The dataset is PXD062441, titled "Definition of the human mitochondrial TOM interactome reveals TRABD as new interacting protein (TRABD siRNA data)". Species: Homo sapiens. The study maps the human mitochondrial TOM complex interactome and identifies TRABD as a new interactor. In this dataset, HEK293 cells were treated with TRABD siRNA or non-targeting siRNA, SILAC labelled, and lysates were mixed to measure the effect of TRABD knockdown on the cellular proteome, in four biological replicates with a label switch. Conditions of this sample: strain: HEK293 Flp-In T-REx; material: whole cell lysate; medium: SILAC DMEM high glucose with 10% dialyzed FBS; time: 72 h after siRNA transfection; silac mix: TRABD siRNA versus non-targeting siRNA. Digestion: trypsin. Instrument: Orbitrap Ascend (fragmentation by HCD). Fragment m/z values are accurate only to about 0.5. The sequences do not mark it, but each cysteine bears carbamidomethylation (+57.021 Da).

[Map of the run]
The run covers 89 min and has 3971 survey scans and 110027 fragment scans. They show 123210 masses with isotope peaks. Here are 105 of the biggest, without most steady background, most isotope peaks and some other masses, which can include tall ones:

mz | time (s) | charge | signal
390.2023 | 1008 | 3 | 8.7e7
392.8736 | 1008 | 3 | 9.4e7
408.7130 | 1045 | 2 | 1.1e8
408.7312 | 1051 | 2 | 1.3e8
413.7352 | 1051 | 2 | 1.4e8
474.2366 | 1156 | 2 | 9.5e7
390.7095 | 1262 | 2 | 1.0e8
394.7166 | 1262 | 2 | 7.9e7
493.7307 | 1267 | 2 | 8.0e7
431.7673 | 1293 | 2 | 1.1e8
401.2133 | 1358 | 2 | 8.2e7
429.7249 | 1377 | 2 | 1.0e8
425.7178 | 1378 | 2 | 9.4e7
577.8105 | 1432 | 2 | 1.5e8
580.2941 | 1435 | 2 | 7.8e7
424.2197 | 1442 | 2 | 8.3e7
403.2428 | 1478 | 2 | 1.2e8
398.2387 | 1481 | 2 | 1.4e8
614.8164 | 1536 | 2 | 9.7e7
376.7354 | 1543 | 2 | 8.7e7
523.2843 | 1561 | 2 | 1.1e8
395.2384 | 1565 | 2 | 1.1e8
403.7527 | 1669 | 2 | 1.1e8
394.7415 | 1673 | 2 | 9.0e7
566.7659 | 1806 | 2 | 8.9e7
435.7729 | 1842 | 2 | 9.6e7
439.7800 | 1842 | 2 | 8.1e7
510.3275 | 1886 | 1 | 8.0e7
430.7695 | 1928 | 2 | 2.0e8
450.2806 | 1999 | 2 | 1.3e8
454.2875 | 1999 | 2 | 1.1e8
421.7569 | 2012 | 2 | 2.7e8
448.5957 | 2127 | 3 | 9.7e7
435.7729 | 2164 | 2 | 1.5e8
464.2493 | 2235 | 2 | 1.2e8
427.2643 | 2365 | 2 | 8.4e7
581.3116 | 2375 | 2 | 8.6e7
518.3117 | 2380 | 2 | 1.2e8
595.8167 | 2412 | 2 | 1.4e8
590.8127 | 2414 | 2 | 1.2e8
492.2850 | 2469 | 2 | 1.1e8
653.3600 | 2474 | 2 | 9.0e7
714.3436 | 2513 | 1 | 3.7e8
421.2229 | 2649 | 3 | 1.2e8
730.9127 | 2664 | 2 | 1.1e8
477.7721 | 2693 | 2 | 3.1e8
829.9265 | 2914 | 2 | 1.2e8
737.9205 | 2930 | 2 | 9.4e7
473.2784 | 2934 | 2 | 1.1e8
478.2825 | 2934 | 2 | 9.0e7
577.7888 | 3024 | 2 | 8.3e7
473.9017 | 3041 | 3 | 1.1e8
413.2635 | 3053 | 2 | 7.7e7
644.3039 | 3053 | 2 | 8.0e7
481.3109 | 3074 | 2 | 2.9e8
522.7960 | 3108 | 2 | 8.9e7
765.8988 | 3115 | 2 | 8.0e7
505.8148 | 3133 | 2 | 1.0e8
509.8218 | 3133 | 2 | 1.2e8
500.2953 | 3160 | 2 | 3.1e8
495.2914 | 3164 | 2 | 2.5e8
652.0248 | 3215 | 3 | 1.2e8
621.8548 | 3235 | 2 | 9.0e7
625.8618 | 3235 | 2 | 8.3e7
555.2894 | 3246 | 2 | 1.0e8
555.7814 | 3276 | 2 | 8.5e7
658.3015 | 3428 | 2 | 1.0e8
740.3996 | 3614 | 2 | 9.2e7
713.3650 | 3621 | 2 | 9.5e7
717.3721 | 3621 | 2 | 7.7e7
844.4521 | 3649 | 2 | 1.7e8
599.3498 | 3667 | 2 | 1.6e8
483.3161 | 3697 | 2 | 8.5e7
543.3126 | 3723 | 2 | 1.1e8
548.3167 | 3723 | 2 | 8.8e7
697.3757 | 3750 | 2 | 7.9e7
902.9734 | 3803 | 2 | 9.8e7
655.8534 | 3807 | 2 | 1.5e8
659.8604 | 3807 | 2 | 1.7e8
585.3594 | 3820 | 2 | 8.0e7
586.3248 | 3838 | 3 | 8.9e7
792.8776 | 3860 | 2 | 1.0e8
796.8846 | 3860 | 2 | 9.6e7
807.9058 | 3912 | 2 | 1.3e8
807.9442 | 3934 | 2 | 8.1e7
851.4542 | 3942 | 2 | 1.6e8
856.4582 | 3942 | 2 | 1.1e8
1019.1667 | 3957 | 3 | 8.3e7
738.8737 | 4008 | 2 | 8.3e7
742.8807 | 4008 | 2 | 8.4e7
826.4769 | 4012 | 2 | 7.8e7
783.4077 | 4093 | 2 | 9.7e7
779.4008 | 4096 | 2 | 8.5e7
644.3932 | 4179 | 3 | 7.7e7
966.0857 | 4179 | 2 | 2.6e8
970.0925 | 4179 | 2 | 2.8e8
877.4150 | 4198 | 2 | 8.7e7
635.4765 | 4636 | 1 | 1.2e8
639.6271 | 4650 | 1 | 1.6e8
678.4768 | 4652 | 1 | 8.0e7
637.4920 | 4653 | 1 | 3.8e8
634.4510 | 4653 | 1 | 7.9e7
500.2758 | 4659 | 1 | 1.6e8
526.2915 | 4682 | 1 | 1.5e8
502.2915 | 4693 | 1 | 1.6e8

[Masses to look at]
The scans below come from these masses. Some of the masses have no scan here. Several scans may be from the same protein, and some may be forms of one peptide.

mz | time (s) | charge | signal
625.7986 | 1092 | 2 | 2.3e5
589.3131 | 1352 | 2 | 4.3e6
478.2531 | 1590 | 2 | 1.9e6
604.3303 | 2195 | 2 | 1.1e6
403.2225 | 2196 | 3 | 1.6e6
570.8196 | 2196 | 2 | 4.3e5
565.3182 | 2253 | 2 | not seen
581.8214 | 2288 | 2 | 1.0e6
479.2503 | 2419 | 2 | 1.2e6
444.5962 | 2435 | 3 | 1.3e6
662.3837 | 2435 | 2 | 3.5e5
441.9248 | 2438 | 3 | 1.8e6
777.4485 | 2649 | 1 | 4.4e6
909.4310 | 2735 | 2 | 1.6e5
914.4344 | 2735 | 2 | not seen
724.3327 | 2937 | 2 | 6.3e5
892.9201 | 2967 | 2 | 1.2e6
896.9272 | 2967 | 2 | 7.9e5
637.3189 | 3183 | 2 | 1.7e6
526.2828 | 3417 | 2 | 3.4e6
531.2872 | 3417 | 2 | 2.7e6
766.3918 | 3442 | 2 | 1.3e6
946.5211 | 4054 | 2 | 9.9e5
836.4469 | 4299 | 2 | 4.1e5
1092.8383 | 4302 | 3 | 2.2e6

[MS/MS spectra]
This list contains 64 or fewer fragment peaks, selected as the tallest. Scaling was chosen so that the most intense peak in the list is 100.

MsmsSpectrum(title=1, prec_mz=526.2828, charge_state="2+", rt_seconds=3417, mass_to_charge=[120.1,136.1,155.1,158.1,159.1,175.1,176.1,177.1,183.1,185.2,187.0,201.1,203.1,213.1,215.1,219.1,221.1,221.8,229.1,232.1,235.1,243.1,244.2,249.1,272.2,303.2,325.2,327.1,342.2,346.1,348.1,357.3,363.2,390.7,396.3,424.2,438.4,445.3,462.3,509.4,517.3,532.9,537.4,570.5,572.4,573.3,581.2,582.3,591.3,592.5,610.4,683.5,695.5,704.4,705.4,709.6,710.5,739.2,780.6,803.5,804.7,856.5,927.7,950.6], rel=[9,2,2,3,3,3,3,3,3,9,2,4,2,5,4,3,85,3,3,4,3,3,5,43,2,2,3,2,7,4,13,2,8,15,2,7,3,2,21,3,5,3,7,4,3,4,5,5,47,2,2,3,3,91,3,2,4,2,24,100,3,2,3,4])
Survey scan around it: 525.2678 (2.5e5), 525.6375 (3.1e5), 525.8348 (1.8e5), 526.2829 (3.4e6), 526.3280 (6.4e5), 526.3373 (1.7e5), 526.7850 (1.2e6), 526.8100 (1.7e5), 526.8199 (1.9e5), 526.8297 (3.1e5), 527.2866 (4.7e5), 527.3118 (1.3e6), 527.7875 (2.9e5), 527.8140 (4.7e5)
Peptide call: TFVLEVMGR (99%)
Annotation:
120.1 imm(F)
158.1 y1-NH3
175.1 y1
215.1 y2-NH3
221.1 a2
232.1 y2
249.1 b2
348.1 b3
363.2 y3
445.3 y4-NH3
462.3 y4
572.4 b5-H2O
591.3 y5
592.5 y5 M+1
704.4 y6
705.4 y6 M+1
803.5 y7
804.7 y7 M+1
950.6 y8

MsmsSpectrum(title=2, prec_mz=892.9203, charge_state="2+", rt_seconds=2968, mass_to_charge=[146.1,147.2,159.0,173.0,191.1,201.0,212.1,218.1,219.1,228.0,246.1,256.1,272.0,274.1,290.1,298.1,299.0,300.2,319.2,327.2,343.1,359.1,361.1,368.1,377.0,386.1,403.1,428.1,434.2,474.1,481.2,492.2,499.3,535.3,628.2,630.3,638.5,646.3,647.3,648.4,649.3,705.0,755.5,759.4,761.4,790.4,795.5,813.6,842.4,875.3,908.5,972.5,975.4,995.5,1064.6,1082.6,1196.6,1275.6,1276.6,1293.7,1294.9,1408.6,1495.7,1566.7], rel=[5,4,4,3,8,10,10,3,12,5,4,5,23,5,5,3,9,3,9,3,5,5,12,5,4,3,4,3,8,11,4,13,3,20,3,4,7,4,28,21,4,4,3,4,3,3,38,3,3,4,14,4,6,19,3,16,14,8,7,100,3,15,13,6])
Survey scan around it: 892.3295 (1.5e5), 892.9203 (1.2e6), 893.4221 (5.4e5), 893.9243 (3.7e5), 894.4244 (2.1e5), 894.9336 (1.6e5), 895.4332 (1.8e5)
Peptide call: MSASDPNSSIFLTDTAK (99%)
Annotation:
147.2 y1
191.1 a2
201.0 b2-H2O
218.1 y2
219.1 b2
272.0 b3-H2O
290.1 b3
319.2 y3
359.1 b4-H2O
377.0 b4
434.2 y4
474.1 b5-H2O
492.2 b5
535.3 y5
630.3 y6-H2O
647.3 y12(2+)
648.4 y6
649.3 y6 M+1
705.0 y13(2+)
790.4 b8
795.5 y7
908.5 y8
972.5 b10-H2O
995.5 y9
1064.6 y10-H2O
1082.6 y10
1196.6 y11
1275.6 y12-H2O
1293.7 y12
1408.6 y13
1495.7 y14
1566.7 y15

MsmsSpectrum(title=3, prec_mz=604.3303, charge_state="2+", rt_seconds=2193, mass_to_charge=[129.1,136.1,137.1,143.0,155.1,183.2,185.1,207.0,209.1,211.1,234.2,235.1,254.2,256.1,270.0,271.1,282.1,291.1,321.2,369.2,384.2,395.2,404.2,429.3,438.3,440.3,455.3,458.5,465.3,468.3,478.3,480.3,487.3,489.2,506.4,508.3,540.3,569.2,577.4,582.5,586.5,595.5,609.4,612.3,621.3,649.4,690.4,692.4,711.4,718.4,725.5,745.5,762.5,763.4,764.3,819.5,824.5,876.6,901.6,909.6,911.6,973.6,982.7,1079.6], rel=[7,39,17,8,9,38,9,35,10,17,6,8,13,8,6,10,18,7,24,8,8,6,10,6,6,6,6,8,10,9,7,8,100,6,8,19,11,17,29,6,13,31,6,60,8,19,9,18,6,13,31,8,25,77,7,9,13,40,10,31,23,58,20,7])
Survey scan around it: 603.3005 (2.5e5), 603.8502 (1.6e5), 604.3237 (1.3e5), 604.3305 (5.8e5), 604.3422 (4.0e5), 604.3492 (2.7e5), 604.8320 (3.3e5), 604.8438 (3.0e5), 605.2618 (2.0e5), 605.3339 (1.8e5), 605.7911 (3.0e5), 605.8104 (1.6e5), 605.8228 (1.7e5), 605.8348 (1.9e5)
Peptide call: AYPLADAHLTK[+8.0142] (99%)
Annotation:
136.1 imm(Y)
155.1 y1
207.0 a2
235.1 b2
256.1 y2
369.2 y3
478.3 y9-H2O(2+)
487.3 y9(2+)
506.4 y4
577.4 y5
595.5 parent-H2O(2+)
692.4 y6
745.5 y7-H2O
763.4 y7
764.3 y7 M+1
876.6 y8
973.6 y9

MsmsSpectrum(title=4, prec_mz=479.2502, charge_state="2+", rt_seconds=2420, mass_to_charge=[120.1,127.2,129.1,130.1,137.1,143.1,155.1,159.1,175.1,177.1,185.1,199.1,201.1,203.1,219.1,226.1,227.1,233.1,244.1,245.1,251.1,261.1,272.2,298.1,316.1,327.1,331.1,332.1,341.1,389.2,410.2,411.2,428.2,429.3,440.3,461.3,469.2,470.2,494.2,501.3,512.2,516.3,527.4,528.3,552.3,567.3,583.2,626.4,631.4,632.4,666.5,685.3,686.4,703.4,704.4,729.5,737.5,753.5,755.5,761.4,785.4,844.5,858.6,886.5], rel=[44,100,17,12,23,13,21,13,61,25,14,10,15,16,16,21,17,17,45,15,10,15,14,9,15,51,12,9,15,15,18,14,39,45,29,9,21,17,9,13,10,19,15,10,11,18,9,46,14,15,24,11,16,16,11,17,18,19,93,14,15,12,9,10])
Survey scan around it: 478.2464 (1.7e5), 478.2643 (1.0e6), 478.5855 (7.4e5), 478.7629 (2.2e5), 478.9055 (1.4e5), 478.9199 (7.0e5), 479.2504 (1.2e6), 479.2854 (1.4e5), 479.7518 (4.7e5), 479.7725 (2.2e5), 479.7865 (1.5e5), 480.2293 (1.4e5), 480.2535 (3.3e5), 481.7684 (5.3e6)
Peptide call: AMEWITAK[+8.0142] (99%)
Annotation:
137.1 y1-H2O
155.1 y1
159.1 imm(W)
175.1 a2
185.1 b2-H2O
203.1 b2
226.1 y2
327.1 y3
440.3 y4
626.4 y5
631.4 b5
755.5 y6
785.4 b7-H2O
886.5 y7

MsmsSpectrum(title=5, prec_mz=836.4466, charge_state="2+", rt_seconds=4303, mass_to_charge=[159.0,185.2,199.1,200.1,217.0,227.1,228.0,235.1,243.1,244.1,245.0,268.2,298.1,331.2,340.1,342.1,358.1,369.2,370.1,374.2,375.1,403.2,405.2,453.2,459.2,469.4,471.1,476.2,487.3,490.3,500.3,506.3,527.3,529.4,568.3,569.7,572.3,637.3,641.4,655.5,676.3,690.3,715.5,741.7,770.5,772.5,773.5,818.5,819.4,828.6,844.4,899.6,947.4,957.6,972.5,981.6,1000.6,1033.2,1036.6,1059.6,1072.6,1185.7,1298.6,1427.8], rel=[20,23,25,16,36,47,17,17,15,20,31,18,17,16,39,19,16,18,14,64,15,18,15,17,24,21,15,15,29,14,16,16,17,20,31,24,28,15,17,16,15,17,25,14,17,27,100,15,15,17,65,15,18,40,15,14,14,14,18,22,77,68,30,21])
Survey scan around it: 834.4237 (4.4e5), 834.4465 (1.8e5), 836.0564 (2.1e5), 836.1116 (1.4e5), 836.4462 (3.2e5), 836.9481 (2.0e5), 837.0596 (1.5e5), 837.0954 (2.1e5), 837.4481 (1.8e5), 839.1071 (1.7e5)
Peptide call: FPEILDLAPFCTLK[+8.0142] (99%)
Annotation:
217.0 a2
227.1 b2-H2O
245.0 b2
268.2 y2
369.2 y3
374.2 b3
375.1 b3 M+1
459.2 a4
469.4 b4-H2O
487.3 b4
529.4 y4
572.3 a5
676.3 y5
715.5 b6
773.5 y6
828.6 b7
844.4 y7
899.6 b8
957.6 y8
1072.6 y9
1185.7 y10
1298.6 y11
1427.8 y12

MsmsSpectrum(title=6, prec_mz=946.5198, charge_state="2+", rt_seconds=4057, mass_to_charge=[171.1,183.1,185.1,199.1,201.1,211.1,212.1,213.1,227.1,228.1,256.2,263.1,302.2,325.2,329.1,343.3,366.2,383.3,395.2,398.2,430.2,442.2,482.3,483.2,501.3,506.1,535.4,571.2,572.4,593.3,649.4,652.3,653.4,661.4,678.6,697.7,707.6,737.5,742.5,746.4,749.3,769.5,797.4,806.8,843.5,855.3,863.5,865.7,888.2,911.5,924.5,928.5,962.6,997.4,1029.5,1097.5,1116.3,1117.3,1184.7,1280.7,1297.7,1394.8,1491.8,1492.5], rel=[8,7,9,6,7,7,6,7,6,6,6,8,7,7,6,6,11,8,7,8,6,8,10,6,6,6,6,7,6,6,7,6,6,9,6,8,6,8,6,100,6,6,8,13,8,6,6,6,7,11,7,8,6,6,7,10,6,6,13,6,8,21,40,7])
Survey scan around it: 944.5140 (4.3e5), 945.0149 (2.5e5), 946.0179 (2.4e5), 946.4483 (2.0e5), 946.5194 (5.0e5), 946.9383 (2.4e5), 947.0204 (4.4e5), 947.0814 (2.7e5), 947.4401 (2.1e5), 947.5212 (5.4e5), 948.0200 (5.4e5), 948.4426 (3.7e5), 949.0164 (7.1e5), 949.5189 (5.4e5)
Peptide call: AVETPPLSSVNLLEGLSR[+10.0083] (99%)
Annotation:
171.1 b2
185.1 y1
383.3 b4-H2O
442.2 y4
571.2 y5
649.4 y12(2+)
697.7 y13(2+)
746.4 y14(2+)
797.4 y7
911.5 y8
1097.5 y10
1184.7 y11
1280.7 y12-NH3
1297.7 y12
1394.8 y13
1491.8 y14

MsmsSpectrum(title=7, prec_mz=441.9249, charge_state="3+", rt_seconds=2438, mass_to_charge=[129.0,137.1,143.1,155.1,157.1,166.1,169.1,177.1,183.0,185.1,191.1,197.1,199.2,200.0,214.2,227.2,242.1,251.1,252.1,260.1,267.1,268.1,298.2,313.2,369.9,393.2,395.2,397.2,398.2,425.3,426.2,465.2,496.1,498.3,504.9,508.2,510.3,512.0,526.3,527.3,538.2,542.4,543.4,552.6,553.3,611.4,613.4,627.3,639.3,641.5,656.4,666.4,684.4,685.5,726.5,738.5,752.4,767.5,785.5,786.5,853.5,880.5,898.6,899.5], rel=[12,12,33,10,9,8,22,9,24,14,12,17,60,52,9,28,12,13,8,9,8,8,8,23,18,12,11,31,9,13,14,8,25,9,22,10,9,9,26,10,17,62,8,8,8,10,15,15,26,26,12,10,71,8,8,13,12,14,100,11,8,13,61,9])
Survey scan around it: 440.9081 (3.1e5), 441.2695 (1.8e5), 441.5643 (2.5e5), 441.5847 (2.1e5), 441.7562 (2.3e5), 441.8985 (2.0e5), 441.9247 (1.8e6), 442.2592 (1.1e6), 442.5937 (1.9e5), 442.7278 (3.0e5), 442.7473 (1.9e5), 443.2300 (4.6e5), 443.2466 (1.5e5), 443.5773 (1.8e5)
Peptide call: ILAQITGTEHLK (99%)
Annotation:
199.2 a2
227.2 b2
260.1 y2
298.2 b3
393.2 y7(2+)
397.2 y3
398.2 y3 M+1
426.2 b4
526.3 y4
527.3 y4 M+1
627.3 y5
684.4 y6
685.5 y6 M+1
785.5 y7
786.5 y7 M+1
898.6 y8
899.5 y8 M+1

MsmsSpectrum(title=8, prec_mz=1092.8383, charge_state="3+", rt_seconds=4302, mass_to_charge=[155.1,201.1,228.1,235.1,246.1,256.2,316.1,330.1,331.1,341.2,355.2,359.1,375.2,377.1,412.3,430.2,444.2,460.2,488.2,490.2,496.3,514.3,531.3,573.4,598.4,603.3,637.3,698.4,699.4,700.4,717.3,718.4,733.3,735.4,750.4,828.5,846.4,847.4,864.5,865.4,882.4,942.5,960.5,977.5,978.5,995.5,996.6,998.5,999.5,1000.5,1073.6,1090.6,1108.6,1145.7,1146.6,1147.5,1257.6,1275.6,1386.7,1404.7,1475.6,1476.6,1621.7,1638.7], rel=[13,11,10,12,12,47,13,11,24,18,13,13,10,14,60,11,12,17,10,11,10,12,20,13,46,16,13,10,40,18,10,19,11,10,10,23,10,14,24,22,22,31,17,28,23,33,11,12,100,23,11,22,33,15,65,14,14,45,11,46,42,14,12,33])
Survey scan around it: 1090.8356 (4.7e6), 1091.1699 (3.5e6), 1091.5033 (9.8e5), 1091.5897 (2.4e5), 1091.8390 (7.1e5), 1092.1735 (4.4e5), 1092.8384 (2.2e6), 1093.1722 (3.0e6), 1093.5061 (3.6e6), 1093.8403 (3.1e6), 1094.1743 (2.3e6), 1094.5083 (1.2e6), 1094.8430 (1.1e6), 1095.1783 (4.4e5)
Peptide call: SGTIFDNFLITNDEAYAEEFGNETWGVTK[+8.0142] (99%)
Annotation:
155.1 y1
228.1 b3-H2O
246.1 b3
256.2 y2
341.2 b4-H2O
355.2 y3
359.1 b4
412.3 y4
488.2 b5-H2O
598.4 y5
603.3 b6-H2O
699.4 y6
700.4 y6 M+1
717.3 b7-H2O
718.4 b7-NH3
735.4 b7
828.5 y7
846.4 y15-H2O(2+)
882.4 b8
942.5 y8
977.5 b9-H2O or y17(2+)
995.5 b9
996.6 b9 M+1
999.5 y9
1000.5 y9 M+1
1090.6 b10-H2O
1108.6 b10
1146.6 y10
1147.5 y10 M+1
1257.6 y11-H2O
1275.6 y11
1404.7 y12
1475.6 y13
1476.6 y13 M+1
1638.7 y14 or b15

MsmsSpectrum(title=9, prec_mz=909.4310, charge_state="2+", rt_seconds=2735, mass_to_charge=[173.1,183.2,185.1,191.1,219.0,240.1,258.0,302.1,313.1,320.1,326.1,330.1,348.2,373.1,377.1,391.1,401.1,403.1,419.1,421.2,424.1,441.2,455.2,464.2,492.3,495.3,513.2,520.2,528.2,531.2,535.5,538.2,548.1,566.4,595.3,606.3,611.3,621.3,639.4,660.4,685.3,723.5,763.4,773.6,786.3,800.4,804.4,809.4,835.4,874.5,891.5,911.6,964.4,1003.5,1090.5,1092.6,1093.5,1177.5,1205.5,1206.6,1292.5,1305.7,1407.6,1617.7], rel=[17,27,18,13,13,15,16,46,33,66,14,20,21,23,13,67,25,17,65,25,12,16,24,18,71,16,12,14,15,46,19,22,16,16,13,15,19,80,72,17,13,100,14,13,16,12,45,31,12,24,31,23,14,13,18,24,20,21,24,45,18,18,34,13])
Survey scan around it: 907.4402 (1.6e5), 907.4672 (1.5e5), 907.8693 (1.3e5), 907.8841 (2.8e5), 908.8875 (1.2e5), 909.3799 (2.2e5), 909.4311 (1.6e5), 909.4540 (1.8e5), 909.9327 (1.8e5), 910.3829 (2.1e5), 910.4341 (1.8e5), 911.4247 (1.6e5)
Peptide call: TVPIDDSSETLEPVCR (90%)
Annotation:
173.1 a2
183.2 b2-H2O
513.2 y4-H2O
531.2 y4
660.4 y5
773.6 y6
809.4 y14(2+)
874.5 y7
1003.5 y8
1090.5 y9
1177.5 y10
1292.5 y11
1407.6 y12
1617.7 y14

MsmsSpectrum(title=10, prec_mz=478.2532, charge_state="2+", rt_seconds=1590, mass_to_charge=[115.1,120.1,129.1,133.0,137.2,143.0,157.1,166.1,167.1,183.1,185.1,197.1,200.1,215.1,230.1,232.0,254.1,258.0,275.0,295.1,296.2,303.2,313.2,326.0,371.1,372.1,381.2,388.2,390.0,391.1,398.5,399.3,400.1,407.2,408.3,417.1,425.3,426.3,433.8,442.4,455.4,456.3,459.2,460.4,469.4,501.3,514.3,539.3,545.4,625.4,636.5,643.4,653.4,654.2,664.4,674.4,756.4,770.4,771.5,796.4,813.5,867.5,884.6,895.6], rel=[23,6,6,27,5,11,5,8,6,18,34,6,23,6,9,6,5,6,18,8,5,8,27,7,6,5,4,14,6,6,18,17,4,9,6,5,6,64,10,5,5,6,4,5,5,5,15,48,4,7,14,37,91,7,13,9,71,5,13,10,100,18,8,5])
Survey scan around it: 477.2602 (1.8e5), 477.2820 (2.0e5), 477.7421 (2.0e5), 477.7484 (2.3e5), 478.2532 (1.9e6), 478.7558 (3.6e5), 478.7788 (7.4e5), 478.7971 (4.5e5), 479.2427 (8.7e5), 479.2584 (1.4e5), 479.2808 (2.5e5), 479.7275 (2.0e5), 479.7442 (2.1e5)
Peptide call: AACNLLQR[+10.0083] (99%)
Annotation:
115.1 a2
143.0 b2
185.1 y1
275.0 a3
295.1 y2-H2O
303.2 b3
313.2 y2
407.2 y6(2+)
417.1 b4
426.3 y3
469.4 parent-H2O(2+)
539.3 y4
625.4 b6-H2O
636.5 y5-NH3
643.4 b6
653.4 y5
771.5 b7
796.4 y6-NH3
813.5 y6
867.5 y7-NH3
884.6 y7

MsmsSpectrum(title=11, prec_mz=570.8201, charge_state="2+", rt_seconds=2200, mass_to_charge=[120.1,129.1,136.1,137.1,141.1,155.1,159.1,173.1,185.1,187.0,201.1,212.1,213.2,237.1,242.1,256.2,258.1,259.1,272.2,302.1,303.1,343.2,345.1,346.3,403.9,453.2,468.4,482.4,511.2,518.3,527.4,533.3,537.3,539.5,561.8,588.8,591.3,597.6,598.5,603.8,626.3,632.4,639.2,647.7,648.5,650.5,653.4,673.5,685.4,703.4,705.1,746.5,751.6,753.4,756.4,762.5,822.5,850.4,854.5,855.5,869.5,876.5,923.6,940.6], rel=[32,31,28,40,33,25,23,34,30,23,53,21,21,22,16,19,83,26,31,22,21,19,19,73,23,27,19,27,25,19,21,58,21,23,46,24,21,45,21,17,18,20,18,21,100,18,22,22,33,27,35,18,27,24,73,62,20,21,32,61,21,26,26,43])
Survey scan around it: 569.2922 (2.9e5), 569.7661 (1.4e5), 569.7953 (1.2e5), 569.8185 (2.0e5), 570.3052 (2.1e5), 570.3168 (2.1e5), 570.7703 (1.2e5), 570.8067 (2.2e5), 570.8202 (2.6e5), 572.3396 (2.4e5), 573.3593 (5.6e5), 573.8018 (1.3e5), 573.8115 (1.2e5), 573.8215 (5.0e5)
Peptide call: AEALASAIASTK[+8.0142] (99%)
Annotation:
137.1 y1-H2O
155.1 y1
173.1 a2
201.1 b2
256.2 y2
272.2 b3
343.2 y3
527.4 y5
561.8 parent-H2O(2+)
685.4 y7
756.4 y8
869.5 y9
923.6 y10-NH3
940.6 y10

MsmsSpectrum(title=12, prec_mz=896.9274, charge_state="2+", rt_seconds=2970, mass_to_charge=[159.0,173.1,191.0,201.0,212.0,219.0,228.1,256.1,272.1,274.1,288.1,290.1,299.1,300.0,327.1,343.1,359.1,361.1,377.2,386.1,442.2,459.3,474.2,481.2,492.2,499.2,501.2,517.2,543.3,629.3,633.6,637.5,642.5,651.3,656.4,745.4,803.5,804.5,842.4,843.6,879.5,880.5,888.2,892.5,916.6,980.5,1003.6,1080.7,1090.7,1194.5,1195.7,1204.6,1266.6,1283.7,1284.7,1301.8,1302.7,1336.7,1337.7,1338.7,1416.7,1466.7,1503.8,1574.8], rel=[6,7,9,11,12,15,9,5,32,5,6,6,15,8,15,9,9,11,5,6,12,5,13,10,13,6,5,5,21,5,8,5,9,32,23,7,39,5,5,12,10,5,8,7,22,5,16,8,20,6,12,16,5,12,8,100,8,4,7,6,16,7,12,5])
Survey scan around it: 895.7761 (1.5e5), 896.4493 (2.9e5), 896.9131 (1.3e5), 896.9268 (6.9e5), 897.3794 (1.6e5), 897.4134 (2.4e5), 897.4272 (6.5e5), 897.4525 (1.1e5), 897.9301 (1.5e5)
Relative to scan 2, the neutral mass is about 8.01 Da heavier. Recurring here: scan 2's b2, b3, b4 and b5. Shifted by that mass: that scan's y3 to 327.1, y4 to 442.2, y5 to 543.3, y6 to 656.4, y7 to 803.5.
Peptide call: MSASDPNSSIFLTDTAK[+8.0142] (99%)
Annotation:
191.0 a2
201.0 b2-H2O
219.0 b2
272.1 b3-H2O
290.1 b3
327.1 y3
359.1 b4-H2O
377.2 b4
442.2 y4
459.3 y8(2+)
474.2 b5-H2O
492.2 b5
543.3 y5
642.5 y12-H2O(2+)
651.3 y12(2+)
656.4 y6
803.5 y7
804.5 y7 M+1
888.2 parent-H2O(2+)
916.6 y8
1003.6 y9
1090.7 y10
1204.6 y11
1283.7 y12-H2O
1301.8 y12
1302.7 y12 M+1
1416.7 y13
1466.7 b14
1503.8 y14
1574.8 y15

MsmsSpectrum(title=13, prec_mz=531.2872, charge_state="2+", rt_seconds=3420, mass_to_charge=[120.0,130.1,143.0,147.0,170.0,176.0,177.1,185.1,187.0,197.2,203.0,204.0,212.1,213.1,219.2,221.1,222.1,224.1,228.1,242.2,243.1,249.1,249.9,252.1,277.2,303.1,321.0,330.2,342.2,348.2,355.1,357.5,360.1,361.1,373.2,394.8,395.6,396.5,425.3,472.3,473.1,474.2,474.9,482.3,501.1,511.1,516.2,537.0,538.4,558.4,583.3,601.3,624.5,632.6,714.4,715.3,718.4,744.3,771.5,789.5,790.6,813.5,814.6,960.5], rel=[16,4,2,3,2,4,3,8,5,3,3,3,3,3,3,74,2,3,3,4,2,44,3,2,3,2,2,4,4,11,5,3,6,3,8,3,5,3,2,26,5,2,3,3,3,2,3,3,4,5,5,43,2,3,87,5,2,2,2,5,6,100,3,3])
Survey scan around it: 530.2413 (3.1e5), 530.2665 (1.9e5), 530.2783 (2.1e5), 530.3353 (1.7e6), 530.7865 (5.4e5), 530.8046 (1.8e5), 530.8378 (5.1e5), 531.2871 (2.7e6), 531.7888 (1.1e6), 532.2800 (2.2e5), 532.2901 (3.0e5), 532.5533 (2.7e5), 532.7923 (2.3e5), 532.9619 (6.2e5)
Compared with scan 1, this peptide measures about 10.01 Da heavier. The peaks in common include scan 1's b2 and b3. Moved by the same mass: that scan's y1 to 185.1, y2 to 242.2, y3 to 373.2, y4 to 472.3, y5 to 601.3.
Peptide call: TFVLEVMGR[+10.0083] (99%)
Annotation:
120.0 imm(F)
185.1 y1
221.1 a2
242.2 y2
249.1 b2
330.2 b3-H2O
348.2 b3
373.2 y3
472.3 y4
473.1 y4 M+1
583.3 y5-H2O
601.3 y5
714.4 y6
715.3 y6 M+1
813.5 y7
814.6 y7 M+1
960.5 y8

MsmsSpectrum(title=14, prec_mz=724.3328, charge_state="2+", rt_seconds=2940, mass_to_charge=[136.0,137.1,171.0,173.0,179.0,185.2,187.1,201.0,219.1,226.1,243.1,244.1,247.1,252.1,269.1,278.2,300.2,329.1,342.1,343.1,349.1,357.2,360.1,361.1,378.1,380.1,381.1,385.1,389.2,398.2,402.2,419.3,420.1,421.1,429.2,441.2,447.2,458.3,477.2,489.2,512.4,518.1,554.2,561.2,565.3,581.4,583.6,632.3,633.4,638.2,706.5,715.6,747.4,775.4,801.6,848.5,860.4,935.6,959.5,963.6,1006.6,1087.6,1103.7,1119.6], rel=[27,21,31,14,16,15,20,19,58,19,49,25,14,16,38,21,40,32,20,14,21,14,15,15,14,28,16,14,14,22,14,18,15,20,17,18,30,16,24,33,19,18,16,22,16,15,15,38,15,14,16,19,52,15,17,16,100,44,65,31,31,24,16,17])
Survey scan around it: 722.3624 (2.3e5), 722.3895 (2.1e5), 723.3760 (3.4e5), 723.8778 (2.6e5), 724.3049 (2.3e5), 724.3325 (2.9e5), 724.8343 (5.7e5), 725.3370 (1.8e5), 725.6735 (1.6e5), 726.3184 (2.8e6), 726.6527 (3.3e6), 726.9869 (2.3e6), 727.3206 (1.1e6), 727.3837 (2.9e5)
Peptide call: DMNQVLDAYENK[+8.0142] (99%)
Annotation:
136.0 imm(Y)
219.1 a2
247.1 b2
252.1 y2-NH3
269.1 y2
361.1 b3
398.2 y3
489.2 b4
561.2 y4
632.3 y5
633.4 y5 M+1
715.6 parent-H2O(2+)
747.4 y6
860.4 y7
959.5 y8
1087.6 y9

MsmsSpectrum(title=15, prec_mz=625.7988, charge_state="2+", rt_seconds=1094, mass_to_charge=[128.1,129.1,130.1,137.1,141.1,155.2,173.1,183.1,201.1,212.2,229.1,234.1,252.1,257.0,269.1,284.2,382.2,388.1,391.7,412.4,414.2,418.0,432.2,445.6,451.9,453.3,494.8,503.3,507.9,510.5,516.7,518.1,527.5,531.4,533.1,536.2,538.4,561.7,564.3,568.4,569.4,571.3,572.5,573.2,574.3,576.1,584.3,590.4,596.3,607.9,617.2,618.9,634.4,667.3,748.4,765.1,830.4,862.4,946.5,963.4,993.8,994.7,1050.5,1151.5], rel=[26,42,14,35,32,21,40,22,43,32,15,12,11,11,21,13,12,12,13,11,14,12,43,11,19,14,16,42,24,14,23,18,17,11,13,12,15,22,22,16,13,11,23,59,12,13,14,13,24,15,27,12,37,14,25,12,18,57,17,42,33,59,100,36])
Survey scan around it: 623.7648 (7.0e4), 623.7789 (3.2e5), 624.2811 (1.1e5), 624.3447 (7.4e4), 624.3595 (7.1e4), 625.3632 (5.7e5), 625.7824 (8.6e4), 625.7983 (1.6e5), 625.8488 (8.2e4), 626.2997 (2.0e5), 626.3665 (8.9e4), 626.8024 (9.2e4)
Peptide call: VTSTNNMAYNK[+8.0142] (99%)
Annotation:
137.1 y1-H2O
155.2 y1
173.1 a2
183.1 b2-H2O
201.1 b2
252.1 y2-NH3
269.1 y2
414.2 y3-H2O
432.2 y3
503.3 y4 or b5
634.4 y5
748.4 y6
862.4 y7
963.4 y8
1050.5 y9
1151.5 y10

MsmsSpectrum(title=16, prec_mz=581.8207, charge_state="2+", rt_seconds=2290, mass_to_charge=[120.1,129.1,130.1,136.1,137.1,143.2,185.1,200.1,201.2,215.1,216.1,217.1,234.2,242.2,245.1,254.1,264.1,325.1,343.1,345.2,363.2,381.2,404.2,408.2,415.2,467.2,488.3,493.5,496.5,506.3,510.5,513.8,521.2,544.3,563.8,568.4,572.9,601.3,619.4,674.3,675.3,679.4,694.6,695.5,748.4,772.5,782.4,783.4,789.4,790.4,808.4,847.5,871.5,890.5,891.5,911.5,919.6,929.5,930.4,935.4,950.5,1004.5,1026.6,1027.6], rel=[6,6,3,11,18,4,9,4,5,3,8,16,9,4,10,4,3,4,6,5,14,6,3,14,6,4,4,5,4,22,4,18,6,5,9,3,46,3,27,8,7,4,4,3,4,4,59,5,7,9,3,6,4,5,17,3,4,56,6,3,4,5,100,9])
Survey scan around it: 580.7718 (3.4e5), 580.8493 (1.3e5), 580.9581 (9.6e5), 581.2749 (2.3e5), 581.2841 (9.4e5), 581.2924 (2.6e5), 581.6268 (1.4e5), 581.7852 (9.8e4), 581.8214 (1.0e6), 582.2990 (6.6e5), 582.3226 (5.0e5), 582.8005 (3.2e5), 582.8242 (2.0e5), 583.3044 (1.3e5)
Peptide call: K[+8.0142]PFYLYTGR[+10.0083] (99%)
Annotation:
120.1 imm(F)
136.1 imm(Y)
185.1 y1
216.1 b2-H2O
217.1 b2-NH3
234.2 b2
242.2 y2
343.1 y3
363.2 b3-H2O
381.2 b3
488.3 y4-H2O
506.3 y4
513.8 y8(2+)
544.3 b4
572.9 parent-H2O(2+)
601.3 y5-H2O
619.4 y5
782.4 y6
783.4 y6 M+1
911.5 y7-H2O
929.5 y7
930.4 y7 M+1
950.5 a8
1026.6 y8
1027.6 y8 M+1

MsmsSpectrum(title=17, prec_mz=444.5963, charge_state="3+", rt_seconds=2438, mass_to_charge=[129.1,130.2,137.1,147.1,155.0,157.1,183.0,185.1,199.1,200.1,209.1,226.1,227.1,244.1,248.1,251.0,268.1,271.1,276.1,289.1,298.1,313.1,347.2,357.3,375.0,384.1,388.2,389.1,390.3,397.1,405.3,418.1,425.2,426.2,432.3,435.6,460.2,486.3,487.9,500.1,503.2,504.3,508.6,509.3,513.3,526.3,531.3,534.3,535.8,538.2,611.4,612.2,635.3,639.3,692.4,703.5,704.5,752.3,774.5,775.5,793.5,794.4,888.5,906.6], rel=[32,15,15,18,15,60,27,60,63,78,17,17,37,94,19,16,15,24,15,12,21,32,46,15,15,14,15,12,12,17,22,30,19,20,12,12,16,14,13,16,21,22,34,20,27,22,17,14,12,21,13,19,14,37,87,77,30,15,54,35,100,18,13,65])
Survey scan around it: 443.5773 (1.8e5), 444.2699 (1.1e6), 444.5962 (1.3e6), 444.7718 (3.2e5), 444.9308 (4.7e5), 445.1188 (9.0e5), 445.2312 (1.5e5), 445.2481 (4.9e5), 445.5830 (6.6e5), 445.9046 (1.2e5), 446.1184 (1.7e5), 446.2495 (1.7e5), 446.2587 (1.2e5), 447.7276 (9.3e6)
Against scan 7, this peptide measures about 8.01 Da heavier. Recurring here: scan 7's b2, b3 and b4. Shifted by that mass: that scan's y2 to 268.1, y3 to 405.3, y4 to 534.3, y5 to 635.3, y6 to 692.4.
Peptide call: ILAQITGTEHLK[+8.0142] (99%)
Annotation:
137.1 y1-H2O
155.0 y1
199.1 a2
227.1 b2
268.1 y2
298.1 b3
347.2 y6(2+)
397.1 y7(2+)
405.3 y3
426.2 b4
534.3 y4
635.3 y5
692.4 y6
793.5 y7
794.4 y7 M+1
906.6 y8

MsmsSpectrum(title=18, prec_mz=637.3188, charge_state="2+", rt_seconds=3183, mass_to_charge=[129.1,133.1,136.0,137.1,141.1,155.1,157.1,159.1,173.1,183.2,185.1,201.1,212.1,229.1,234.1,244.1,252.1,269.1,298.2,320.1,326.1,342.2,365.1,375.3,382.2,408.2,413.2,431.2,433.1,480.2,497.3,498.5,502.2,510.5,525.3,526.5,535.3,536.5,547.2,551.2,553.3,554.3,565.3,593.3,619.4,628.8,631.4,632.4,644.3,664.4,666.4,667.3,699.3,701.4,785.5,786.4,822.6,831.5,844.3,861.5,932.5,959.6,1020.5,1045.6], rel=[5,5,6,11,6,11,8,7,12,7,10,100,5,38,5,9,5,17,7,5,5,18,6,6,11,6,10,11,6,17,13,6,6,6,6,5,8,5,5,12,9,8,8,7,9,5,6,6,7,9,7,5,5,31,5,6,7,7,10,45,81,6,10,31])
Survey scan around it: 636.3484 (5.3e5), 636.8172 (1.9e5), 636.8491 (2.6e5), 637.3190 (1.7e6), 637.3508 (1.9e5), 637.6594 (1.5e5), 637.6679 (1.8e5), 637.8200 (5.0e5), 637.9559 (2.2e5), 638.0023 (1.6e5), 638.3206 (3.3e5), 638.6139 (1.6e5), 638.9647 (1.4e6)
Peptide call: DIIACGFDINK[+8.0142] (99%)
Annotation:
137.1 y1-H2O
155.1 y1
201.1 a2
229.1 b2
252.1 y2-NH3
269.1 y2
342.2 b3
382.2 y3
413.2 b4
431.2 y7(2+)
480.2 y4-NH3
497.3 y4
644.3 y5
701.4 y6
844.3 y7-NH3
861.5 y7
932.5 y8
1045.6 y9

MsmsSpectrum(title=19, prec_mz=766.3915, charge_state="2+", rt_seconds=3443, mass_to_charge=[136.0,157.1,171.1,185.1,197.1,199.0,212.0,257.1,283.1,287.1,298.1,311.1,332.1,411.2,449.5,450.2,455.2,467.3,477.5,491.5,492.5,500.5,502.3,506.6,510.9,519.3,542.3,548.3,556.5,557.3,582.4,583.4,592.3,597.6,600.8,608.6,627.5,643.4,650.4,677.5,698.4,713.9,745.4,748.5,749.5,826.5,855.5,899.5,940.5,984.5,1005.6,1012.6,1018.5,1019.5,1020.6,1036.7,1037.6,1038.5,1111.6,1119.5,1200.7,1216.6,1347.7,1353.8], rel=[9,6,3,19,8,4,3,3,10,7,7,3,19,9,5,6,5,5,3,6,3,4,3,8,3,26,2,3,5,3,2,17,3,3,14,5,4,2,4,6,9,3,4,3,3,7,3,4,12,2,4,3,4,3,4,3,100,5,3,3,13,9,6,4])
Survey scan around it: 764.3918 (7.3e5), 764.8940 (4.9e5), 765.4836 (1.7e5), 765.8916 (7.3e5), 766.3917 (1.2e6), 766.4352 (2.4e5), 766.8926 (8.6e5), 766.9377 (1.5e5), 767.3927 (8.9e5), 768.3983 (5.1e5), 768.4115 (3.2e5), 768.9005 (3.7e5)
Peptide call: LAFYPNQDGDILR[+10.0083] (99%)
Annotation:
136.0 imm(Y)
157.1 a2
185.1 y1 or b2
298.1 y2
332.1 b3
411.2 y3
467.3 a4
519.3 y9(2+)
583.4 y5
592.3 b5
600.8 y10(2+)
698.4 y6
826.5 y7
940.5 y8
1020.6 y9-NH3
1037.6 y9
1038.5 y9 M+1
1200.7 y10
1216.6 b11-H2O

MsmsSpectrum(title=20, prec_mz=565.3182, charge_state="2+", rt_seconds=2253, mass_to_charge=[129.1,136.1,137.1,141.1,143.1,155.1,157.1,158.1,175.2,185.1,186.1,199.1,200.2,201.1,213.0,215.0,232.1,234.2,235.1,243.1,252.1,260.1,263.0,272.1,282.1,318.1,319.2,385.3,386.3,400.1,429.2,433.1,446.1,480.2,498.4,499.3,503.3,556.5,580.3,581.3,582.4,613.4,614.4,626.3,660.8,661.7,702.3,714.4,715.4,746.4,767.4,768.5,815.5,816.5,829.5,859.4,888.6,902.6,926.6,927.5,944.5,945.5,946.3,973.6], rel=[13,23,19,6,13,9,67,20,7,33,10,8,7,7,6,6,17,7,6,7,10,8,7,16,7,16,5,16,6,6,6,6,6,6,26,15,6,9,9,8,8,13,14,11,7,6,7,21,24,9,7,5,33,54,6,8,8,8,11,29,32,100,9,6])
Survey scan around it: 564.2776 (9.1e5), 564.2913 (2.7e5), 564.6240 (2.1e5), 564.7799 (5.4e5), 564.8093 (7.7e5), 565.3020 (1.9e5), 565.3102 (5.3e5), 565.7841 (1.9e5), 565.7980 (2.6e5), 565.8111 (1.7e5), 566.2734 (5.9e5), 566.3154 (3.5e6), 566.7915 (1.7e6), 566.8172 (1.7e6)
Peptide call: AAELER[+10.0083]K[+8.0142]ER[+10.0083] (65%) or anything else (35%)
Annotation:
143.1 b2
185.1 y1
272.1 b3
385.3 b4
386.3 b4 M+1
556.5 parent-H2O(2+)
816.5 b7
927.5 b8-H2O
945.5 b8

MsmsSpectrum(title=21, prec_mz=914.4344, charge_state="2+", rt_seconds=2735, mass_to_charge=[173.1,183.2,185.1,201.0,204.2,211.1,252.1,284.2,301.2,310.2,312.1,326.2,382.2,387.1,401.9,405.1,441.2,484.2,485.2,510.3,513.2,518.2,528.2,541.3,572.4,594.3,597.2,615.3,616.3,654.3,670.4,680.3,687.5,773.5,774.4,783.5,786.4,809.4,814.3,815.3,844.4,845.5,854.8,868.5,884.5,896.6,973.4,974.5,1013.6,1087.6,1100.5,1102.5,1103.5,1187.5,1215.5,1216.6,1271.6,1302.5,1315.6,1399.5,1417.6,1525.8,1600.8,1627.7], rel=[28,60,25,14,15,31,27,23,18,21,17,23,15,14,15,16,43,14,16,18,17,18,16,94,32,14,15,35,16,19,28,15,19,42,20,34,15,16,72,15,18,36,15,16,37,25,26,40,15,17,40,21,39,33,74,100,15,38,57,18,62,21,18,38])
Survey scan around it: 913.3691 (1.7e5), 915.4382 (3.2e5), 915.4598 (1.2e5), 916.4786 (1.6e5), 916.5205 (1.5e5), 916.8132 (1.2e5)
Relative to scan 9, the neutral mass is about 10.01 Da heavier. Shifted by that mass: scan 9's y4 to 541.3, y5 to 670.4, y6 to 783.5, y7 to 884.5, y9 to 1100.5.
Peptide call: TVPIDDSSETLEPVCR[+10.0083] (99%)
Annotation:
173.1 a2
183.2 b2-H2O
185.1 y1
201.0 b2
541.3 y4
594.3 y10(2+)
670.4 y5
783.5 y6
814.3 y14(2+)
884.5 y7
1100.5 y9
1187.5 y10
1302.5 y11
1399.5 y12-H2O
1417.6 y12
1627.7 y14

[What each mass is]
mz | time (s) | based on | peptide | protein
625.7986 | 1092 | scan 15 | VTSTNNMAYNK[+8.0142] | PDLIM5
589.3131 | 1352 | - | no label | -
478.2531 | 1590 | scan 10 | AACNLLQR[+10.0083] | PFKP
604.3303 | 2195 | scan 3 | AYPLADAHLTK[+8.0142] | SNU13
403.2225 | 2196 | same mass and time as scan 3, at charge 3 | AYPLADAHLTK[+8.0142] | SNU13
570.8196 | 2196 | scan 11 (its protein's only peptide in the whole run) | AEALASAIASTK[+8.0142] | ARMC1 (rests on one peptide)
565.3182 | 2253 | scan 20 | AAELER[+10.0083]K[+8.0142]ER[+10.0083] (uncertain) | SCAMP2, if the peptide is right
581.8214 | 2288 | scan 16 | K[+8.0142]PFYLYTGR[+10.0083] | WARS1
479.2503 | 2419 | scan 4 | AMEWITAK[+8.0142] | PFKP
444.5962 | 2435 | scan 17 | ILAQITGTEHLK[+8.0142] | PDLIM5
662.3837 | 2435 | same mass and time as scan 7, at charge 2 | ILAQITGTEHLK | PDLIM5
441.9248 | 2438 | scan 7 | ILAQITGTEHLK | PDLIM5
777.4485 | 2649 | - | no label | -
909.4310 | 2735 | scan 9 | TVPIDDSSETLEPVCR | USP16
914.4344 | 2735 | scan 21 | TVPIDDSSETLEPVCR[+10.0083] | USP16
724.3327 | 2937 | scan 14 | DMNQVLDAYENK[+8.0142] | WARS1
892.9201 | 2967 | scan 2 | MSASDPNSSIFLTDTAK | WARS1
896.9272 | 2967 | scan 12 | MSASDPNSSIFLTDTAK[+8.0142] | WARS1
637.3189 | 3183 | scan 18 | DIIACGFDINK[+8.0142] | WARS1
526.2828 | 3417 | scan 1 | TFVLEVMGR | PFKP (or a close relative)
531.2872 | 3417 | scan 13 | TFVLEVMGR[+10.0083] | PFKP (or a close relative)
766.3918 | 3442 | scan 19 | LAFYPNQDGDILR[+10.0083] | GAPVD1
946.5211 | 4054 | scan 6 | AVETPPLSSVNLLEGLSR[+10.0083] | GAPVD1
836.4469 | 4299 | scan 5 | FPEILDLAPFCTLK[+8.0142] | USP16
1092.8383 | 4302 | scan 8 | SGTIFDNFLITNDEAYAEEFGNETWGVTK[+8.0142] | CALR

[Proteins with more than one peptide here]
- Scans 1, 4, 10 and 13: 3 peptides of ATP-dependent 6-phosphofructokinase, platelet type (PFKP, Q01813). These scans cover residues 110-117, 211-219 and 693-700 of its 784 residues. 1 of the peptides could also come from a close relative.
- Scans 2, 12, 14, 16 and 18: 4 peptides of Tryptophan--tRNA ligase, cytoplasmic (WARS1, P23381). These scans cover residues 142-162, 221-231 and 350-366 of its 471 residues.
- Scans 5, 9 and 21: 2 peptides of Ubiquitin carboxyl-terminal hydrolase 16 (USP16, Q9Y5T5). These scans cover residues 10-25 and 716-729 of its 823 residues.
- Scans 6 and 19: 2 peptides of GTPase-activating protein and VPS9 domain-containing protein 1 (GAPVD1, Q14C86). These scans cover residues 387-404 and 1328-1340 of its 1478 residues.
- Scans 7, 15 and 17: 2 peptides of PDZ and LIM domain protein 5 (PDLIM5, Q96HC4). These scans cover residues 117-127 and 285-296 of its 596 residues.